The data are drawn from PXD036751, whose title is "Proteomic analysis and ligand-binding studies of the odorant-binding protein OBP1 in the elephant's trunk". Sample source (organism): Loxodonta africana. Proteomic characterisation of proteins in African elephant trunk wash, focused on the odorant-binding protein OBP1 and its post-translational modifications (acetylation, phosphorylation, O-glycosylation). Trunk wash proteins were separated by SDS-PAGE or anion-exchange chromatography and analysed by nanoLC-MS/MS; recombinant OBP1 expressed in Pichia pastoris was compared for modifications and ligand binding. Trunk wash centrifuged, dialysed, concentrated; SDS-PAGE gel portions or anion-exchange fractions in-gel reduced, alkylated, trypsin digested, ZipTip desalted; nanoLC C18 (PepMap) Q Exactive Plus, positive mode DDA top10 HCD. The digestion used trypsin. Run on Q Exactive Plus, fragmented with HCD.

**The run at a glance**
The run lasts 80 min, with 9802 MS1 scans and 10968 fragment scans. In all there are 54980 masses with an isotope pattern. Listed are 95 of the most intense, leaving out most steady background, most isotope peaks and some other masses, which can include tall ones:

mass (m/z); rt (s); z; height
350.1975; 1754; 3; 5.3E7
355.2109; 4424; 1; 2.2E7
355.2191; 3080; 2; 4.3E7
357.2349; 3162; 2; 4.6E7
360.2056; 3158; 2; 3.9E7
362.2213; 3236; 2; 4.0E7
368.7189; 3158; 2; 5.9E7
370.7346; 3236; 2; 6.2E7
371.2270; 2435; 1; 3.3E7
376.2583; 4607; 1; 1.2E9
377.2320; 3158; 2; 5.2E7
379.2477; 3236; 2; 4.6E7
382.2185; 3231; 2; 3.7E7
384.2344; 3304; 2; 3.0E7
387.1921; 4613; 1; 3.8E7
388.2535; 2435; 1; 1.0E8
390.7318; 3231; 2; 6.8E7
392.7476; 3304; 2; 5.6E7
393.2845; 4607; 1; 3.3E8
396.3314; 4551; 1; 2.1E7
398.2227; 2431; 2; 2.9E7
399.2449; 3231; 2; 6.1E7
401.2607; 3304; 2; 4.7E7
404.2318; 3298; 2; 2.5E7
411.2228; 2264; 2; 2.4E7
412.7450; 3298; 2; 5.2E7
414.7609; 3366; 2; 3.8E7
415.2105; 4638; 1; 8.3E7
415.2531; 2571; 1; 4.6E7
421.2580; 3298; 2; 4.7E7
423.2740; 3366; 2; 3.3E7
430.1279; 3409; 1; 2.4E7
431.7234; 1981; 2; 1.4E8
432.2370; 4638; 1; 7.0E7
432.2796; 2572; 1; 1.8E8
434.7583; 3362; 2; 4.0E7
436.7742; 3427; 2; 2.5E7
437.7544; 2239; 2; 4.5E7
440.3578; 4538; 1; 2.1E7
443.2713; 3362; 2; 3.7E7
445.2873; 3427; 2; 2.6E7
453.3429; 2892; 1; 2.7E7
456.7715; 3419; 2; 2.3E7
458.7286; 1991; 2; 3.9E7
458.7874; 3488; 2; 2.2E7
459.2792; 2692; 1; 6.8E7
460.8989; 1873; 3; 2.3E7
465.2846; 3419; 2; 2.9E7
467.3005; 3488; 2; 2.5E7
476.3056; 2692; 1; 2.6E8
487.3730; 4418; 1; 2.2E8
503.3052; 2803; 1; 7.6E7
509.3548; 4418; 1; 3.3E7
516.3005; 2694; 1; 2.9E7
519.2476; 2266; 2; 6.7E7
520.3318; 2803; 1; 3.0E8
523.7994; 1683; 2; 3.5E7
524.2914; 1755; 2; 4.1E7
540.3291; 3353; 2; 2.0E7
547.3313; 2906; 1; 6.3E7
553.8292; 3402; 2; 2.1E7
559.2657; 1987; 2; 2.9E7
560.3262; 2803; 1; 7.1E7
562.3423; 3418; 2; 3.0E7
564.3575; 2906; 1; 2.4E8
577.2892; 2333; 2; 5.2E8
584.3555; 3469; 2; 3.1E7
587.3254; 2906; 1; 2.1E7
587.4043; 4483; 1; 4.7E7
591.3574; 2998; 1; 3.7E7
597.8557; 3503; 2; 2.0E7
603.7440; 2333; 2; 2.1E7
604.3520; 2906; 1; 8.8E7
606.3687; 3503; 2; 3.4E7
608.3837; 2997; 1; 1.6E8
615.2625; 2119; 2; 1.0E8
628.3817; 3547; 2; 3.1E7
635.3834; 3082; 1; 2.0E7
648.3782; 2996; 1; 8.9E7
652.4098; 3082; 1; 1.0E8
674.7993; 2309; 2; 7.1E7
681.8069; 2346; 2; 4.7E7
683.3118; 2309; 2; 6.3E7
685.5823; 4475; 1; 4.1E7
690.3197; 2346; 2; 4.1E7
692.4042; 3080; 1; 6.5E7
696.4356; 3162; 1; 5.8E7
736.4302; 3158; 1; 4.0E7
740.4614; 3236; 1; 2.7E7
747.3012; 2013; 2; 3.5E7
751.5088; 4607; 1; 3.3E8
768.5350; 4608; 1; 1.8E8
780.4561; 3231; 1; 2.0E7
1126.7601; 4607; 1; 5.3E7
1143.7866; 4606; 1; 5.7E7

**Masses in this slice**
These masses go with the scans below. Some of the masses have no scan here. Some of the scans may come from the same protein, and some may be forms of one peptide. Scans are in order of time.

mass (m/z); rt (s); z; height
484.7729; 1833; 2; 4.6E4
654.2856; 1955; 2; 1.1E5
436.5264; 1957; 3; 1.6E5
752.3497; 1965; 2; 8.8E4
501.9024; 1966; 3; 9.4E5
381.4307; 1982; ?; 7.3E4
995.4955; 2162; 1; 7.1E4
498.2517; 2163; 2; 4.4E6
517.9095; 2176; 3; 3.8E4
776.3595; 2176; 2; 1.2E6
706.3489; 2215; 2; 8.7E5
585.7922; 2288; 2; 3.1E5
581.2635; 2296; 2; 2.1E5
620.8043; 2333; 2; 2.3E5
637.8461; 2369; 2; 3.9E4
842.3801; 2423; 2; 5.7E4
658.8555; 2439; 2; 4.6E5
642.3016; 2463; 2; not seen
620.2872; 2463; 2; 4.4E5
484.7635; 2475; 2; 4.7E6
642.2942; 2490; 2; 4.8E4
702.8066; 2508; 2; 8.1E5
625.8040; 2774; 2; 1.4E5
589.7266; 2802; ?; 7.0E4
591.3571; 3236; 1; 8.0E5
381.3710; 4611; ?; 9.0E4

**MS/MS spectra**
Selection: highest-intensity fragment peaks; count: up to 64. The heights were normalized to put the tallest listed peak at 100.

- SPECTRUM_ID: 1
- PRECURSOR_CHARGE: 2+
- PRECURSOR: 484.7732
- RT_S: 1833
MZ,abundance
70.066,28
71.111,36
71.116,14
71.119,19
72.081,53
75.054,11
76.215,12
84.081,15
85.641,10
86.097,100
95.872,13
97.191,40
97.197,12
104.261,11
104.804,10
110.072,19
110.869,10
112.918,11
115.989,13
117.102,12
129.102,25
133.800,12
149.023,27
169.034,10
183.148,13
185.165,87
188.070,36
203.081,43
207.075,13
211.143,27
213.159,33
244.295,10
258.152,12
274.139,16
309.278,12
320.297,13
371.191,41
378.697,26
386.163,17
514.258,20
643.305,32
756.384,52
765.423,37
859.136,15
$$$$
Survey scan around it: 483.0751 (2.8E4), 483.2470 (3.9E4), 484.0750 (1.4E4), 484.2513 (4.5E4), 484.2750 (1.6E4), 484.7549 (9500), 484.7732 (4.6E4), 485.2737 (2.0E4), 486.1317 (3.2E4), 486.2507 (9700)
First choice: LVLEKTHE - very likely, 95%
Fragment annotation: 72.081 (imm(V)), 84.081 (imm(K-NH3)), 86.097 (imm(L/I)), 110.072 (imm(H)), 185.165 (a2+), 213.159 (b2+), 378.697 (y6++), 386.163 (y3+), 514.258 (y4+), 643.305 (y5+), 756.384 (y6+)

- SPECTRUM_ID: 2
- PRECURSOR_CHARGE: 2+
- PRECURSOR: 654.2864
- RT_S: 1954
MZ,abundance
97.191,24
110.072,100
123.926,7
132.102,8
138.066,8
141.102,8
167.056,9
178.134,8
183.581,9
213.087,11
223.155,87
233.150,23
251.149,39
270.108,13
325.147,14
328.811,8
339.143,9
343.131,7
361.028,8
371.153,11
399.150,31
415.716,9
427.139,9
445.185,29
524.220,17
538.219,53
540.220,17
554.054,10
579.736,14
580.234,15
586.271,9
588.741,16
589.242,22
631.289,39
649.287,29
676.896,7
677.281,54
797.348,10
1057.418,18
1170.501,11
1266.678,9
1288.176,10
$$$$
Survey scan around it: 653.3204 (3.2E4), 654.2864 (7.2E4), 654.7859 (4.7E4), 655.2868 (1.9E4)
First choice: HIEC(+57.02)HPDGETL - near certain, 99%
Fragment annotation: 110.072 (imm(H)), 132.102 (y1+), 213.087 (int(PD)), 223.155 (a2+), 233.150 (y2+), 251.149 (b2+), 270.108 (int(PDG)), 339.143 (b5++), 399.150 (int(PDGE)), 427.139 (int(EC(+57.02)H)), 445.185 (b7++), 538.219 (b9++), 540.220 (b4+), 579.736 (b10-H2O++), 580.234 (b10-H2O++ 13C), 588.741 (b10++), 589.242 (b10++ 13C), 631.289 (y6+), 649.287 (a5+), 677.281 (b5+), 1057.418 (y9+), 1170.501 (y10+)

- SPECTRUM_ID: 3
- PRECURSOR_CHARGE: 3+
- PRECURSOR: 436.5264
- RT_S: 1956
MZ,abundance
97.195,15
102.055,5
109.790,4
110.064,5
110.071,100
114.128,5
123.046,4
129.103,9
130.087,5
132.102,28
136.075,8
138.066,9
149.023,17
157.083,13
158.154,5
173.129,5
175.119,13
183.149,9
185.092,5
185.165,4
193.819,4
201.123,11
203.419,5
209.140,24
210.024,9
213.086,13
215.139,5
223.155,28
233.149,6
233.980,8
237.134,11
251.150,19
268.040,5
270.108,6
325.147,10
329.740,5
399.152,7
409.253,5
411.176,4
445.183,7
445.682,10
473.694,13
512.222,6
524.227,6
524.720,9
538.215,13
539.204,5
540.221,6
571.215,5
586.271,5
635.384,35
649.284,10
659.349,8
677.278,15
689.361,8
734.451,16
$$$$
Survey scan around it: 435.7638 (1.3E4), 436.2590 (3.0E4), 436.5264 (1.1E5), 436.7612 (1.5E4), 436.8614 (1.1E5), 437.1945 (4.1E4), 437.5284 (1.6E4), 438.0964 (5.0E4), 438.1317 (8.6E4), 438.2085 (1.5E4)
Same neutral mass as scan 2, at another charge and at about the same time. The peaks in common include that scan's b2+, b4+, b5+, b7++, b9++, y1+ and y2+.
First choice: HIEC(+57.02)HPDGETL - near certain, 99%
Fragment annotation: 102.055 (imm(E)), 110.071 (imm(H)), 132.102 (y1+), 215.139 (y2-H2O+), 223.155 (a2+), 233.149 (y2+), 251.150 (b2+), 270.108 (int(PDG)), 399.152 (int(PDGE)), 445.183 (b7++), 473.694 (b8++), 538.215 (b9++), 540.221 (b4+), 649.284 (a5+), 677.278 (b5+)

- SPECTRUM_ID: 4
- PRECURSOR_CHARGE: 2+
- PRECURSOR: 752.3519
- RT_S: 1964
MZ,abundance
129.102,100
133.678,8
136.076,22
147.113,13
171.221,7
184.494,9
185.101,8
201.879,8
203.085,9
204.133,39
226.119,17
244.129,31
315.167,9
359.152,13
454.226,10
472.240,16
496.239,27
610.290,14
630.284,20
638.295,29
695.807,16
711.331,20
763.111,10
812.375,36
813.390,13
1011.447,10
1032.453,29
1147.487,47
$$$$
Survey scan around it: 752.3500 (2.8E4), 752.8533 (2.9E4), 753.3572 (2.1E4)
First choice: IDKN(+0.98)GYTTNYEGK - near certain, 99%
Fragment annotation: 129.102 (y1-H2O+), 136.076 (imm(Y)), 147.113 (y1+), 204.133 (y2+), 244.129 (int(DK)), 315.167 (y3-H2O+), 454.226 (b4-H2O+), 472.240 (b4+), 496.239 (y4+), 610.290 (y5+), 638.295 (y11++), 695.807 (y12++), 711.331 (y6+), 812.375 (y7+), 1032.453 (y9+), 1147.487 (y10+)

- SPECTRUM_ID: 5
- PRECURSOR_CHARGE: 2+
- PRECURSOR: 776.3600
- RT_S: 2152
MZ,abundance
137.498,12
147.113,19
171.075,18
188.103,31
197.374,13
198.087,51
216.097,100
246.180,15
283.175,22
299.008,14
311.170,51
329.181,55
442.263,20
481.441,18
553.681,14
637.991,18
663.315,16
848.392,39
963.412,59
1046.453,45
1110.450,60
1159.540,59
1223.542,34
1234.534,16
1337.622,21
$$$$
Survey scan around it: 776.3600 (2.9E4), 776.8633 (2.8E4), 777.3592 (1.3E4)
First choice: NTILM(+15.99)N(+0.98)GQC(+57.02)QEVK - near certain, 99%
Fragment annotation: 147.113 (y1+), 188.103 (a2+), 198.087 (b2-H2O+), 216.097 (b2+), 246.180 (y2+), 311.170 (b3-H2O+), 329.181 (b3+), 442.263 (b4+), 663.315 (y5+), 848.392 (y7+), 963.412 (y8+), 1046.453 (y9-CH4SO+), 1110.450 (y9+), 1159.540 (y10-CH4SO+), 1223.542 (y10+)

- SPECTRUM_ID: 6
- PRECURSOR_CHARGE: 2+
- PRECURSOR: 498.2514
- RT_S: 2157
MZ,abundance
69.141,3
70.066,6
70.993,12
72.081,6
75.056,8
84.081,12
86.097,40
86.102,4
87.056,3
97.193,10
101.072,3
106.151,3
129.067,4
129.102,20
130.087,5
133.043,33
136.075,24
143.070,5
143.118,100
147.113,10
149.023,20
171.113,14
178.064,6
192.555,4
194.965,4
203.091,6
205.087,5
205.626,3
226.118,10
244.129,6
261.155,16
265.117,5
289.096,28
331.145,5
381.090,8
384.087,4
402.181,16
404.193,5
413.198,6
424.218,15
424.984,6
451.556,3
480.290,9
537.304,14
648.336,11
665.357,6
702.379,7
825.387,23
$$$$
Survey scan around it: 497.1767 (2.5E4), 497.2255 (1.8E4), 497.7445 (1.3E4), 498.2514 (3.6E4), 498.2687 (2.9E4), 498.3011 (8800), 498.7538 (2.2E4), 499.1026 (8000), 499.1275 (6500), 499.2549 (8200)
First choice: GIC(+57.02)QLYNK - near certain, 99%
Fragment annotation: 84.081 (imm(K-NH3)), 86.097 (imm(L/I)), 87.056 (imm(N)), 101.072 (imm(Q)), 129.102 (y1-H2O+), 130.087 (y1-NH3+), 133.043 (imm(C(cam))), 136.075 (imm(Y)), 143.118 (a2+), 147.113 (y1+), 171.113 (b2+), 244.129 (y2-NH3+), 261.155 (y2+), 289.096 (int(C(+57.02)Q)), 331.145 (b3+), 402.181 (int(IC(+57.02)Q)), 413.198 (y6++), 424.218 (y3+), 537.304 (y4+), 648.336 (y5-NH3+), 665.357 (y5+), 825.387 (y6+)

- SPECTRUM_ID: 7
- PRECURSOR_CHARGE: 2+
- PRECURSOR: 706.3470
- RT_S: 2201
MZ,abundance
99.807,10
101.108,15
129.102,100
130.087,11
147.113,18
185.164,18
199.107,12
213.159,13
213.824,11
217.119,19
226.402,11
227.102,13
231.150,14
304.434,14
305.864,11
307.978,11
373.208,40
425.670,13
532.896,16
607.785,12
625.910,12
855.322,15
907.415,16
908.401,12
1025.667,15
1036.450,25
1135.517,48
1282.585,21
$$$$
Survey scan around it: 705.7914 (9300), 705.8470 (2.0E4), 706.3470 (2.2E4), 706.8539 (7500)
First choice: KFVEDTGFNPEK picked at isotope +1 - near certain, 99%
Fragment annotation: 101.108 (a1+), 129.102 (y1-H2O+), 130.087 (y1-NH3+), 147.113 (y1+), 373.208 (y3+), 907.415 (y8+), 1036.450 (y9+), 1135.517 (y10+), 1282.585 (y11+)

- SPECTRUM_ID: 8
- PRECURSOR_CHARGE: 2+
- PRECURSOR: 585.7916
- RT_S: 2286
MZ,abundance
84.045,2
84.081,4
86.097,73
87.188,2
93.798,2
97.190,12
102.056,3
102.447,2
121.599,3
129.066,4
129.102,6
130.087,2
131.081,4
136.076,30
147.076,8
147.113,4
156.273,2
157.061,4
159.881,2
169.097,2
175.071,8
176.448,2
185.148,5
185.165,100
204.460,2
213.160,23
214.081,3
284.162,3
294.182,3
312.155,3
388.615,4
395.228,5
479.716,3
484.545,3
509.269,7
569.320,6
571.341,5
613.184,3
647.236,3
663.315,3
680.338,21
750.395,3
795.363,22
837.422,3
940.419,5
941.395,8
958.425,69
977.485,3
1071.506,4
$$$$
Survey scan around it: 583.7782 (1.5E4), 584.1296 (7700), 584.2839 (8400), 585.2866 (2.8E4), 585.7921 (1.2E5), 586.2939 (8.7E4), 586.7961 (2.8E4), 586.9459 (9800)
First choice: VIYDGNNTFK - near certain, 99%
Fragment annotation: 84.081 (imm(K-NH3)), 86.097 (imm(L/I)), 129.102 (y1-H2O+), 130.087 (y1-NH3+), 136.076 (imm(Y)), 147.113 (y1+), 185.165 (a2+), 213.160 (b2+), 294.182 (y2+), 395.228 (y3+), 479.716 (y8++), 509.269 (y4+), 663.315 (y6-NH3+), 680.338 (y6+), 795.363 (y7+), 940.419 (y8-H2O+), 941.395 (y8-NH3+), 958.425 (y8+), 1071.506 (y9+)

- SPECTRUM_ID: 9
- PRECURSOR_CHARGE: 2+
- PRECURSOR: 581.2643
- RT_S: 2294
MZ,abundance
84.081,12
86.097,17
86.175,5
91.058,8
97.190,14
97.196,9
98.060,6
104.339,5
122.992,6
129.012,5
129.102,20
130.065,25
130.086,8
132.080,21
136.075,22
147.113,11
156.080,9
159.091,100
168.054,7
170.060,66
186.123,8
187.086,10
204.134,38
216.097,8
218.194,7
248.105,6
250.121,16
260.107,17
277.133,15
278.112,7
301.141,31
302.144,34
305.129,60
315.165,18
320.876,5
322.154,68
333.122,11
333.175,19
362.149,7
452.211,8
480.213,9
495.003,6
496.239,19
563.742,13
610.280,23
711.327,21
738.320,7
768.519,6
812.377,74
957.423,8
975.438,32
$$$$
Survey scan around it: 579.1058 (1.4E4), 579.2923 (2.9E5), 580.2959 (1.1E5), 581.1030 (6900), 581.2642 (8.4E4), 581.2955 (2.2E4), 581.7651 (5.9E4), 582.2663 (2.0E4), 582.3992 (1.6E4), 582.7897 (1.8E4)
First choice: WYTTNYEGK - near certain, 99%
Fragment annotation: 84.081 (imm(K-NH3)), 129.102 (y1-H2O+), 130.086 (y1-NH3+), 136.075 (imm(Y)), 147.113 (y1+), 159.091 (imm(W)), 186.123 (y2-H2O+), 204.134 (y2+), 216.097 (int(TN)), 278.112 (int(NY)), 315.165 (y3-H2O+), 322.154 (a2+), 333.175 (y3+), 496.239 (y4+), 610.280 (y5+), 711.327 (y6+), 812.377 (y7+), 957.423 (y8-H2O+), 975.438 (y8+)

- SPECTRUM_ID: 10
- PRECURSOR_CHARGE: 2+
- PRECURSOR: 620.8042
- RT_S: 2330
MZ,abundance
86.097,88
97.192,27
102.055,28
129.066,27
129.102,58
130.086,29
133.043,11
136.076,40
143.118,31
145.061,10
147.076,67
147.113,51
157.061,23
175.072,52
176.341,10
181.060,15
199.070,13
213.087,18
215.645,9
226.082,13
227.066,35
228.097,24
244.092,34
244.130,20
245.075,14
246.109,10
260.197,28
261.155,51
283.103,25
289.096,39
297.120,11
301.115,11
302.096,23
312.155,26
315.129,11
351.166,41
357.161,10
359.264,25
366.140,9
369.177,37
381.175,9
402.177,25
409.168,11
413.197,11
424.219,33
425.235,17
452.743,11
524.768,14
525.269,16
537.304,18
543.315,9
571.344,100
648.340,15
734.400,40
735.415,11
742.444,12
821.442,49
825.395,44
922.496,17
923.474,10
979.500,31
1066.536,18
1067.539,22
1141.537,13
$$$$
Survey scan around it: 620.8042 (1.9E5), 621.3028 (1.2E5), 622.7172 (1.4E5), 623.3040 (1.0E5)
First choice: ENGIC(+57.02)QLYNK picked at isotope +2 - very likely, 90%
Fragment annotation: 86.097 (imm(L/I)), 102.055 (a1+), 129.102 (y1-H2O+), 130.086 (y1-NH3+), 133.043 (imm(C(cam))), 136.076 (imm(Y)), 147.113 (y1+), 226.082 (b2-H2O+), 227.066 (b2-NH3+), 244.092 (b2+), 244.130 (y2-NH3+), 261.155 (y2+), 283.103 (b3-H2O+), 301.115 (b3+), 402.177 (int(IC(+57.02)Q)), 413.197 (y6++), 424.219 (y3+), 537.304 (y4+), 648.340 (y5-NH3+), 825.395 (y6+)

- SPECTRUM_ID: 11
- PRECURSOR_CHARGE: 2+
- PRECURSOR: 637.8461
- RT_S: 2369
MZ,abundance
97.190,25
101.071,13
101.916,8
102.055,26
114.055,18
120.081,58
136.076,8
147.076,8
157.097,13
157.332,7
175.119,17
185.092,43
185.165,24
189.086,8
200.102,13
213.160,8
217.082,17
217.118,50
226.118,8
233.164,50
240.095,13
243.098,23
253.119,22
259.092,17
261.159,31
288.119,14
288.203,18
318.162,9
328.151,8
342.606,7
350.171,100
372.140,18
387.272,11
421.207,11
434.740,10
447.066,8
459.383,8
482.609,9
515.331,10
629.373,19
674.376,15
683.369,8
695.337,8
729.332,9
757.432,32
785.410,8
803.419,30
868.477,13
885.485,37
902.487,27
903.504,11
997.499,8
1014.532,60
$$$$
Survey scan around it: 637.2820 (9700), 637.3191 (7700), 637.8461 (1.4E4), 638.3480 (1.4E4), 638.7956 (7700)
First choice: FLEQQNQVLR - near certain, 99%
Fragment annotation: 101.071 (imm(Q)), 102.055 (imm(E)), 120.081 (imm(F)), 175.119 (y1+), 233.164 (a2+), 261.159 (b2+), 288.203 (y2+), 387.272 (y3+), 515.331 (y4+), 629.373 (y5+), 757.432 (y6+), 885.485 (y7+), 997.499 (y8-NH3+), 1014.532 (y8+)

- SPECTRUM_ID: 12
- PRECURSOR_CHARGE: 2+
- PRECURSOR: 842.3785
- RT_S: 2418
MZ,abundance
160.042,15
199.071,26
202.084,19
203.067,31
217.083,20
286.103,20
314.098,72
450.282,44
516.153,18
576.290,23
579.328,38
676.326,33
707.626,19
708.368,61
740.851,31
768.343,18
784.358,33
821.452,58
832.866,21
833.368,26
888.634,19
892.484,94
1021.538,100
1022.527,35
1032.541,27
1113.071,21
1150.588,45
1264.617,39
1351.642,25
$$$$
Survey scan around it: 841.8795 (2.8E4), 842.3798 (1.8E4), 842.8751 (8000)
First choice: DSESNEEALEEFRK picked at isotope +1 - near certain, 99%
Fragment annotation: 199.071 (int(SE-H2O)), 202.084 (int(SN)), 203.067 (b2+), 217.083 (int(SE)), 314.098 (b3-H2O+), 450.282 (y3+), 516.153 (b5-NH3+), 579.328 (y4+), 676.326 (y11++), 708.368 (y5+), 740.851 (y12++), 784.358 (y13++), 821.452 (y6+), 832.866 (precursor-H2O++), 833.368 (precursor-NH3++), 892.484 (y7+), 1021.538 (y8+), 1150.588 (y9+), 1264.617 (y10+), 1351.642 (y11+)

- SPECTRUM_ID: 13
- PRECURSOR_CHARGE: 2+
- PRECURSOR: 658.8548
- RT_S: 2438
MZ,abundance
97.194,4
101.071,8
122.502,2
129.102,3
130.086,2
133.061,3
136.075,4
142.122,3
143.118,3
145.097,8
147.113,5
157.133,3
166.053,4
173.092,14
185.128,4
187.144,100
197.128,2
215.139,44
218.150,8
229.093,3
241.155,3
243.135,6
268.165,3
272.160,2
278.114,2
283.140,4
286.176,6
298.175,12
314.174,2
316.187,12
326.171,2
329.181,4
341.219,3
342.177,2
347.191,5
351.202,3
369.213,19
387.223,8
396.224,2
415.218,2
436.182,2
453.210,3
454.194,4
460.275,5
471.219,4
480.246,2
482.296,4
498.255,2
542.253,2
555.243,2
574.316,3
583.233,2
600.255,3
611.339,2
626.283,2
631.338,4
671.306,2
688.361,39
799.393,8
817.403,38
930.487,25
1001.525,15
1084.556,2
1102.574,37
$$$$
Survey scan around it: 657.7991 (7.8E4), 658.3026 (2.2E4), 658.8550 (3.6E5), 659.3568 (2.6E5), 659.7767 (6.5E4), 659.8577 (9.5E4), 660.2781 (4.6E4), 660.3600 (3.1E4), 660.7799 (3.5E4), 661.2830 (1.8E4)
First choice: TITALEGGNLEAK - near certain, 99%
Fragment annotation: 129.102 (y1-H2O+), 130.086 (y1-NH3+), 145.097 (int(TA-CO)), 147.113 (y1+), 157.133 (int(AL-CO)), 173.092 (int(TA)), 185.128 (int(AL)), 187.144 (a2+), 197.128 (b2-H2O+), 215.139 (b2+), 218.150 (y2+), 229.093 (int(GGN)), 243.135 (int(LE)), 268.165 (int(ITA-H2O)), 286.176 (int(ITA)), 298.175 (b3-H2O+), 316.187 (b3+), 329.181 (y3-H2O+), 342.177 (int(GGNL)), 347.191 (y3+), 369.213 (b4-H2O+), 387.223 (b4+), 415.218 (int(TALE)), 460.275 (y4+), 482.296 (b5-H2O+), 574.316 (y5+), 611.339 (b6-H2O+), 631.338 (y6+), 688.361 (y7+), 799.393 (y8-H2O+), 817.403 (y8+), 930.487 (y9+), 1001.525 (y10+), 1084.556 (y11-H2O+), 1102.574 (y11+)

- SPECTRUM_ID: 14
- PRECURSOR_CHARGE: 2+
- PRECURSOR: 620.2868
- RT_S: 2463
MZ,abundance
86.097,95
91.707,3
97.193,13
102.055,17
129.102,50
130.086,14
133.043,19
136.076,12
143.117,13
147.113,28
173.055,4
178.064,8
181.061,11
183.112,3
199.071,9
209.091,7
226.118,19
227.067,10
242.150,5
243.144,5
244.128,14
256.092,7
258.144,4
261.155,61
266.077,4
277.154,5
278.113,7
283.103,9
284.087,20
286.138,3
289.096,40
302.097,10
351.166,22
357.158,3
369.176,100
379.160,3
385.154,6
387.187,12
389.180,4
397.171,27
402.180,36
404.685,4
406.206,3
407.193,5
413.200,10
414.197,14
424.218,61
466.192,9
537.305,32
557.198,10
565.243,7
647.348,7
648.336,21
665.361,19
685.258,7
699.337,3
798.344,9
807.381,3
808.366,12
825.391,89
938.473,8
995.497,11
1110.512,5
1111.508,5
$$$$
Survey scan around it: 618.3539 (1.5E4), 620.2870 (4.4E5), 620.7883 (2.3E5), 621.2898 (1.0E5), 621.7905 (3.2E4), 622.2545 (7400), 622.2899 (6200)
Against scan 6, this peptide measures about 244.07 Da heavier. The peaks in common include scan 6's y1+, y2+, y3+, y4+, y5+, y6+ and y6++.
First choice: EN(+0.98)GIC(+57.02)QLYNK - near certain, 99%
Fragment annotation: 86.097 (imm(L/I)), 102.055 (a1+), 129.102 (y1-H2O+), 130.086 (y1-NH3+), 133.043 (imm(C(cam))), 136.076 (imm(Y)), 147.113 (y1+), 173.055 (int(N(+0.98)G)), 227.067 (b2-H2O+), 242.150 (int(QL)), 243.144 (y2-H2O+), 244.128 (y2-NH3+), 261.155 (y2+), 277.154 (int(LY)), 278.113 (int(YN)), 284.087 (b3-H2O+), 286.138 (int(N(+0.98)GI)), 289.096 (int(C(+57.02)Q)), 302.097 (b3+), 397.171 (b4-H2O+), 402.180 (int(IC(+57.02)Q)), 404.685 (y6-NH3++), 406.206 (y3-H2O+), 407.193 (y3-NH3+), 413.200 (y6++), 424.218 (y3+), 537.305 (y4+), 557.198 (b5-H2O+), 565.243 (int(C(+57.02)QLY)), 648.336 (y5-NH3+), 665.361 (y5+), 685.258 (b6-H2O+), 798.344 (b7-H2O+), 808.366 (y6-NH3+), 825.391 (y6+), 938.473 (y7+), 995.497 (y8+)

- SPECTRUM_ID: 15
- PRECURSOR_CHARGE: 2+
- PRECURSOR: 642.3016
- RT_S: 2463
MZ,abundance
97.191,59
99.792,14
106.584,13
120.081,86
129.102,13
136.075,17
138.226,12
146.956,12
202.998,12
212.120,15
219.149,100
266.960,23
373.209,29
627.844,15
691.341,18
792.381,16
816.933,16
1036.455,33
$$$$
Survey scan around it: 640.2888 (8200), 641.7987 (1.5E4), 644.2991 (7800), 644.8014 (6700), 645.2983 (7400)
First choice: FVEDTGFNPEK picked at isotope +1 - very likely, 90%
Fragment annotation: 120.081 (imm(F)), 129.102 (y1-H2O+), 219.149 (a2+), 373.209 (y3+), 691.341 (y6+), 792.381 (y7+), 1036.455 (y9+)

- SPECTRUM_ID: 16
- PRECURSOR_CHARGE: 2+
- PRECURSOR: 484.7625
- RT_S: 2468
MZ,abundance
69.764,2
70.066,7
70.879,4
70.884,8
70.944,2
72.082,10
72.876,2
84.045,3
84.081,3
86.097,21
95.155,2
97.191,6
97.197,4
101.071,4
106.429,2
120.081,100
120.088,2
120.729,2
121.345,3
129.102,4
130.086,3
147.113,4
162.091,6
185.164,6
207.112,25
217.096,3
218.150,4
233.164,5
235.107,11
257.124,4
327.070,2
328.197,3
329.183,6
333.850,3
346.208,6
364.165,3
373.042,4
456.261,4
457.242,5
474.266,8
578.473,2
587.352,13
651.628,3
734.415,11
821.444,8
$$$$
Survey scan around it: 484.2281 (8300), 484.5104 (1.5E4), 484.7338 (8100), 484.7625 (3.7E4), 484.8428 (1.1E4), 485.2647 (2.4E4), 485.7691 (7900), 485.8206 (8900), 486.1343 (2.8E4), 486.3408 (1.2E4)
First choice: FSFIQQAK - near certain, 99%
Fragment annotation: 84.045 (imm(Q-NH3)), 84.081 (imm(K-NH3)), 86.097 (imm(L/I)), 101.071 (imm(Q)), 120.081 (imm(F)), 129.102 (y1-H2O+), 130.086 (y1-NH3+), 147.113 (y1+), 207.112 (a2+), 217.096 (b2-H2O+), 218.150 (y2+), 235.107 (b2+), 257.124 (int(QQ)), 328.197 (y3-H2O+), 329.183 (y3-NH3+), 346.208 (y3+), 364.165 (b3-H2O+), 457.242 (y4-NH3+), 474.266 (y4+), 587.352 (y5+), 734.415 (y6+), 821.444 (y7+)

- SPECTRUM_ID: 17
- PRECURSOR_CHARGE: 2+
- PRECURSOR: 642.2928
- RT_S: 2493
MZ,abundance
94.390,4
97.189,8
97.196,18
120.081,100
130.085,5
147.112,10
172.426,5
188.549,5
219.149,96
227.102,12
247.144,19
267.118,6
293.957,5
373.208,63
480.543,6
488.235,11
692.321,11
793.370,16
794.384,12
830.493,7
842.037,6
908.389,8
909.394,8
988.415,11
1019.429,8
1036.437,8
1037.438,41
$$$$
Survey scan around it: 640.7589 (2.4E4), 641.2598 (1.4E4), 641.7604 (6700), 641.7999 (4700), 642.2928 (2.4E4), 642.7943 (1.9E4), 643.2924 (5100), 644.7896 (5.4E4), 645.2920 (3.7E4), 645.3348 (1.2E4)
First choice: FVEDTGFN(+0.98)PEK - near certain, 99%
Fragment annotation: 120.081 (imm(F)), 130.085 (y1-NH3+), 147.112 (y1+), 219.149 (a2+), 227.102 (int(PE)), 247.144 (b2+), 373.208 (y3+), 488.235 (y4+), 692.321 (y6+), 793.370 (y7+), 908.389 (y8+), 909.394 (y8+ 13C), 1019.429 (y9-H2O+), 1037.438 (y9+)

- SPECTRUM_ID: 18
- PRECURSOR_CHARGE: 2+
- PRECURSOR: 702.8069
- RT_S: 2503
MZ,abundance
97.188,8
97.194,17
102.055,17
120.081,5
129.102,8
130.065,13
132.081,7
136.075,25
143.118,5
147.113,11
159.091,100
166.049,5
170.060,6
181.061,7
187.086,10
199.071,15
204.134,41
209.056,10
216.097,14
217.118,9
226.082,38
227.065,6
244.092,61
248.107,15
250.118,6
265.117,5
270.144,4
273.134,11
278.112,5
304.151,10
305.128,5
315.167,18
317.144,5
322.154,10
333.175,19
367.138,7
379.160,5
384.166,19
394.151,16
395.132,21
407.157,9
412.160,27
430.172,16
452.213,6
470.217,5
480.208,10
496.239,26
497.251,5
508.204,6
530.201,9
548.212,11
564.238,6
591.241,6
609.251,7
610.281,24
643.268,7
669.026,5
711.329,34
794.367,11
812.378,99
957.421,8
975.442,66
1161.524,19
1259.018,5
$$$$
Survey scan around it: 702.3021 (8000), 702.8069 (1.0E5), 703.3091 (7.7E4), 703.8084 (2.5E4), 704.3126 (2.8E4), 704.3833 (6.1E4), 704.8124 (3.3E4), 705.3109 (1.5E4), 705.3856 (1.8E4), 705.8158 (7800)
Against scan 9, this peptide measures about 243.09 Da heavier. Recurring here: scan 9's y1+, y2+, y3+, y4+, y5+, y6+, y7+ and y8+.
First choice: ENWYTTNYEGK - near certain, 99%
Fragment annotation: 102.055 (a1+), 129.102 (y1-H2O+), 136.075 (imm(Y)), 147.113 (y1+), 159.091 (imm(W)), 204.134 (y2+), 216.097 (a2+), 226.082 (b2-H2O+), 227.065 (b2-NH3+), 244.092 (b2+), 250.118 (int(NY-CO)), 265.117 (int(YT)), 278.112 (int(NY)), 315.167 (y3-H2O+), 317.144 (int(TTN)), 333.175 (y3+), 379.160 (int(TNY)), 407.157 (int(NYE)), 412.160 (b3-H2O+), 430.172 (b3+), 480.208 (int(YTTN)), 496.239 (y4+), 508.204 (int(TNYE)), 610.281 (y5+), 711.329 (y6+), 794.367 (y7-H2O+), 812.378 (y7+), 957.421 (y8-H2O+), 975.442 (y8+), 1161.524 (y9+)

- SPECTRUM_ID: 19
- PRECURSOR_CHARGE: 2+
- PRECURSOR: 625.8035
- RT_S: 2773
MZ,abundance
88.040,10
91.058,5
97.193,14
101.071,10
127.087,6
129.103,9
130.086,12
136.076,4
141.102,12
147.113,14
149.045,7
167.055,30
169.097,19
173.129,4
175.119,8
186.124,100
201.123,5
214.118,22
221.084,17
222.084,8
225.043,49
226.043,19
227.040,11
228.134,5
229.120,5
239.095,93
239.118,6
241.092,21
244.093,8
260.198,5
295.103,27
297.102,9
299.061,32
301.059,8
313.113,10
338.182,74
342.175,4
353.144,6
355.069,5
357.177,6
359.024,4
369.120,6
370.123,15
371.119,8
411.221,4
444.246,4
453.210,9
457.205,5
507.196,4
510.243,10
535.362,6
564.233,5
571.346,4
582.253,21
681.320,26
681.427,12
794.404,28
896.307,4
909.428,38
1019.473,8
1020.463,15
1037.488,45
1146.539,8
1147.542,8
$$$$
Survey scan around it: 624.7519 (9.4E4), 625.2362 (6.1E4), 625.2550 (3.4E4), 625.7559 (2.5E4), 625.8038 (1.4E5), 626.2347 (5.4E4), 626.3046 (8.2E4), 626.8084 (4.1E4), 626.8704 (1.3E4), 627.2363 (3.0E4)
First choice: NVQDLVEDYR - near certain, 99%
Fragment annotation: 88.040 (imm(D)), 101.071 (imm(Q)), 136.076 (imm(Y)), 175.119 (y1+), 186.124 (a2+), 201.123 (int(DL-CO)), 214.118 (b2+), 228.134 (int(VQ)), 229.120 (int(DL)), 244.093 (int(QD)), 338.182 (y2+), 342.175 (b3+), 357.177 (int(QDL)), 453.210 (y3+), 457.205 (b4+), 510.243 (y8-H2O++), 582.253 (y4+), 681.320 (y5+), 794.404 (y6+), 909.428 (y7+), 1019.473 (y8-H2O+), 1020.463 (y8-NH3+), 1037.488 (y8+)

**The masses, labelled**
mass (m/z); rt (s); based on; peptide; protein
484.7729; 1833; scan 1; LVLEKTHE; LCN1
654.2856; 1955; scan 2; HIEC(+57.02)HPDGETL; Lipocalin/cytosolic fatty-acid binding domain-containing protein (G3UMG1)
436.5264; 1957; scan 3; HIEC(+57.02)HPDGETL; Lipocalin/cytosolic fatty-acid binding domain-containing protein (G3UMG1)
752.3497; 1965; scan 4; IDKN(+0.98)GYTTNYEGK; a variant or close relative of Lipocalin/cytosolic fatty-acid binding domain-containing protein (G3UMG1)
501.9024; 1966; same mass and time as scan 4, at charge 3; IDKN(+0.98)GYTTNYEGK; a variant or close relative of Lipocalin/cytosolic fatty-acid binding domain-containing protein (G3UMG1)
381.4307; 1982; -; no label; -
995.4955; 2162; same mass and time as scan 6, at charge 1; GIC(+57.02)QLYNK; Lipocalin/cytosolic fatty-acid binding domain-containing protein (G3UMG1)
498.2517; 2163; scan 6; GIC(+57.02)QLYNK; Lipocalin/cytosolic fatty-acid binding domain-containing protein (G3UMG1)
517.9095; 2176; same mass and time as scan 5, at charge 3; NTILM(+15.99)N(+0.98)GQC(+57.02)QEVK; LCN1
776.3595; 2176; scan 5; NTILM(+15.99)N(+0.98)GQC(+57.02)QEVK; LCN1
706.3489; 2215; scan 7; KFVEDTGFNPEK picked at isotope +1; LCN1
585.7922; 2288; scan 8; VIYDGNNTFK; Lipocalin/cytosolic fatty-acid binding domain-containing protein (G3TW30)
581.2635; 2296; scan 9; WYTTNYEGK; Lipocalin/cytosolic fatty-acid binding domain-containing protein (G3UMG1)
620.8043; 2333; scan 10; ENGIC(+57.02)QLYNK picked at isotope +2; Lipocalin/cytosolic fatty-acid binding domain-containing protein (G3UMG1)
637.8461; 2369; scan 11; FLEQQNQVLR; KRT5 (or a close relative)
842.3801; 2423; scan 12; DSESNEEALEEFRK picked at isotope +1; LCN1
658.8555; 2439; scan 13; TITALEGGNLEAK; LCN1
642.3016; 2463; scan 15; FVEDTGFNPEK picked at isotope +1; LCN1
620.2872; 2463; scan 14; EN(+0.98)GIC(+57.02)QLYNK; Lipocalin/cytosolic fatty-acid binding domain-containing protein (G3UMG1)
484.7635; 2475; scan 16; FSFIQQAK; Lipocalin/cytosolic fatty-acid binding domain-containing protein (G3UMG1)
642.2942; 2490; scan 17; FVEDTGFN(+0.98)PEK; LCN1
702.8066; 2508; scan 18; ENWYTTNYEGK; Lipocalin/cytosolic fatty-acid binding domain-containing protein (G3UMG1)
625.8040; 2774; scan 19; NVQDLVEDYR; KRT5 (or a close relative)
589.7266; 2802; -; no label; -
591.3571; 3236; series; probably an ethoxylated polymer, in a series with steps of C2H4O; -
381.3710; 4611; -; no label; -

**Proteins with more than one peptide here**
- Scans 1, 5, 7, 12, 13, 15 and 17: 6 peptides of Lipocalin 1 (LCN1, G3TP48). These scans cover residues 55-88 and 134-158 of its 173 residues.
- Scans 2, 3, 4, 6, 9, 10, 14, 16 and 18: 7 peptides of Lipocalin/cytosolic fatty-acid binding domain-containing protein (G3UMG1) or of its close relatives.
- Scans 11 and 19: 2 peptides of Keratin 5 (KRT5, G3T5Z4). These scans cover residues 146-155 and 204-213 of its 495 residues.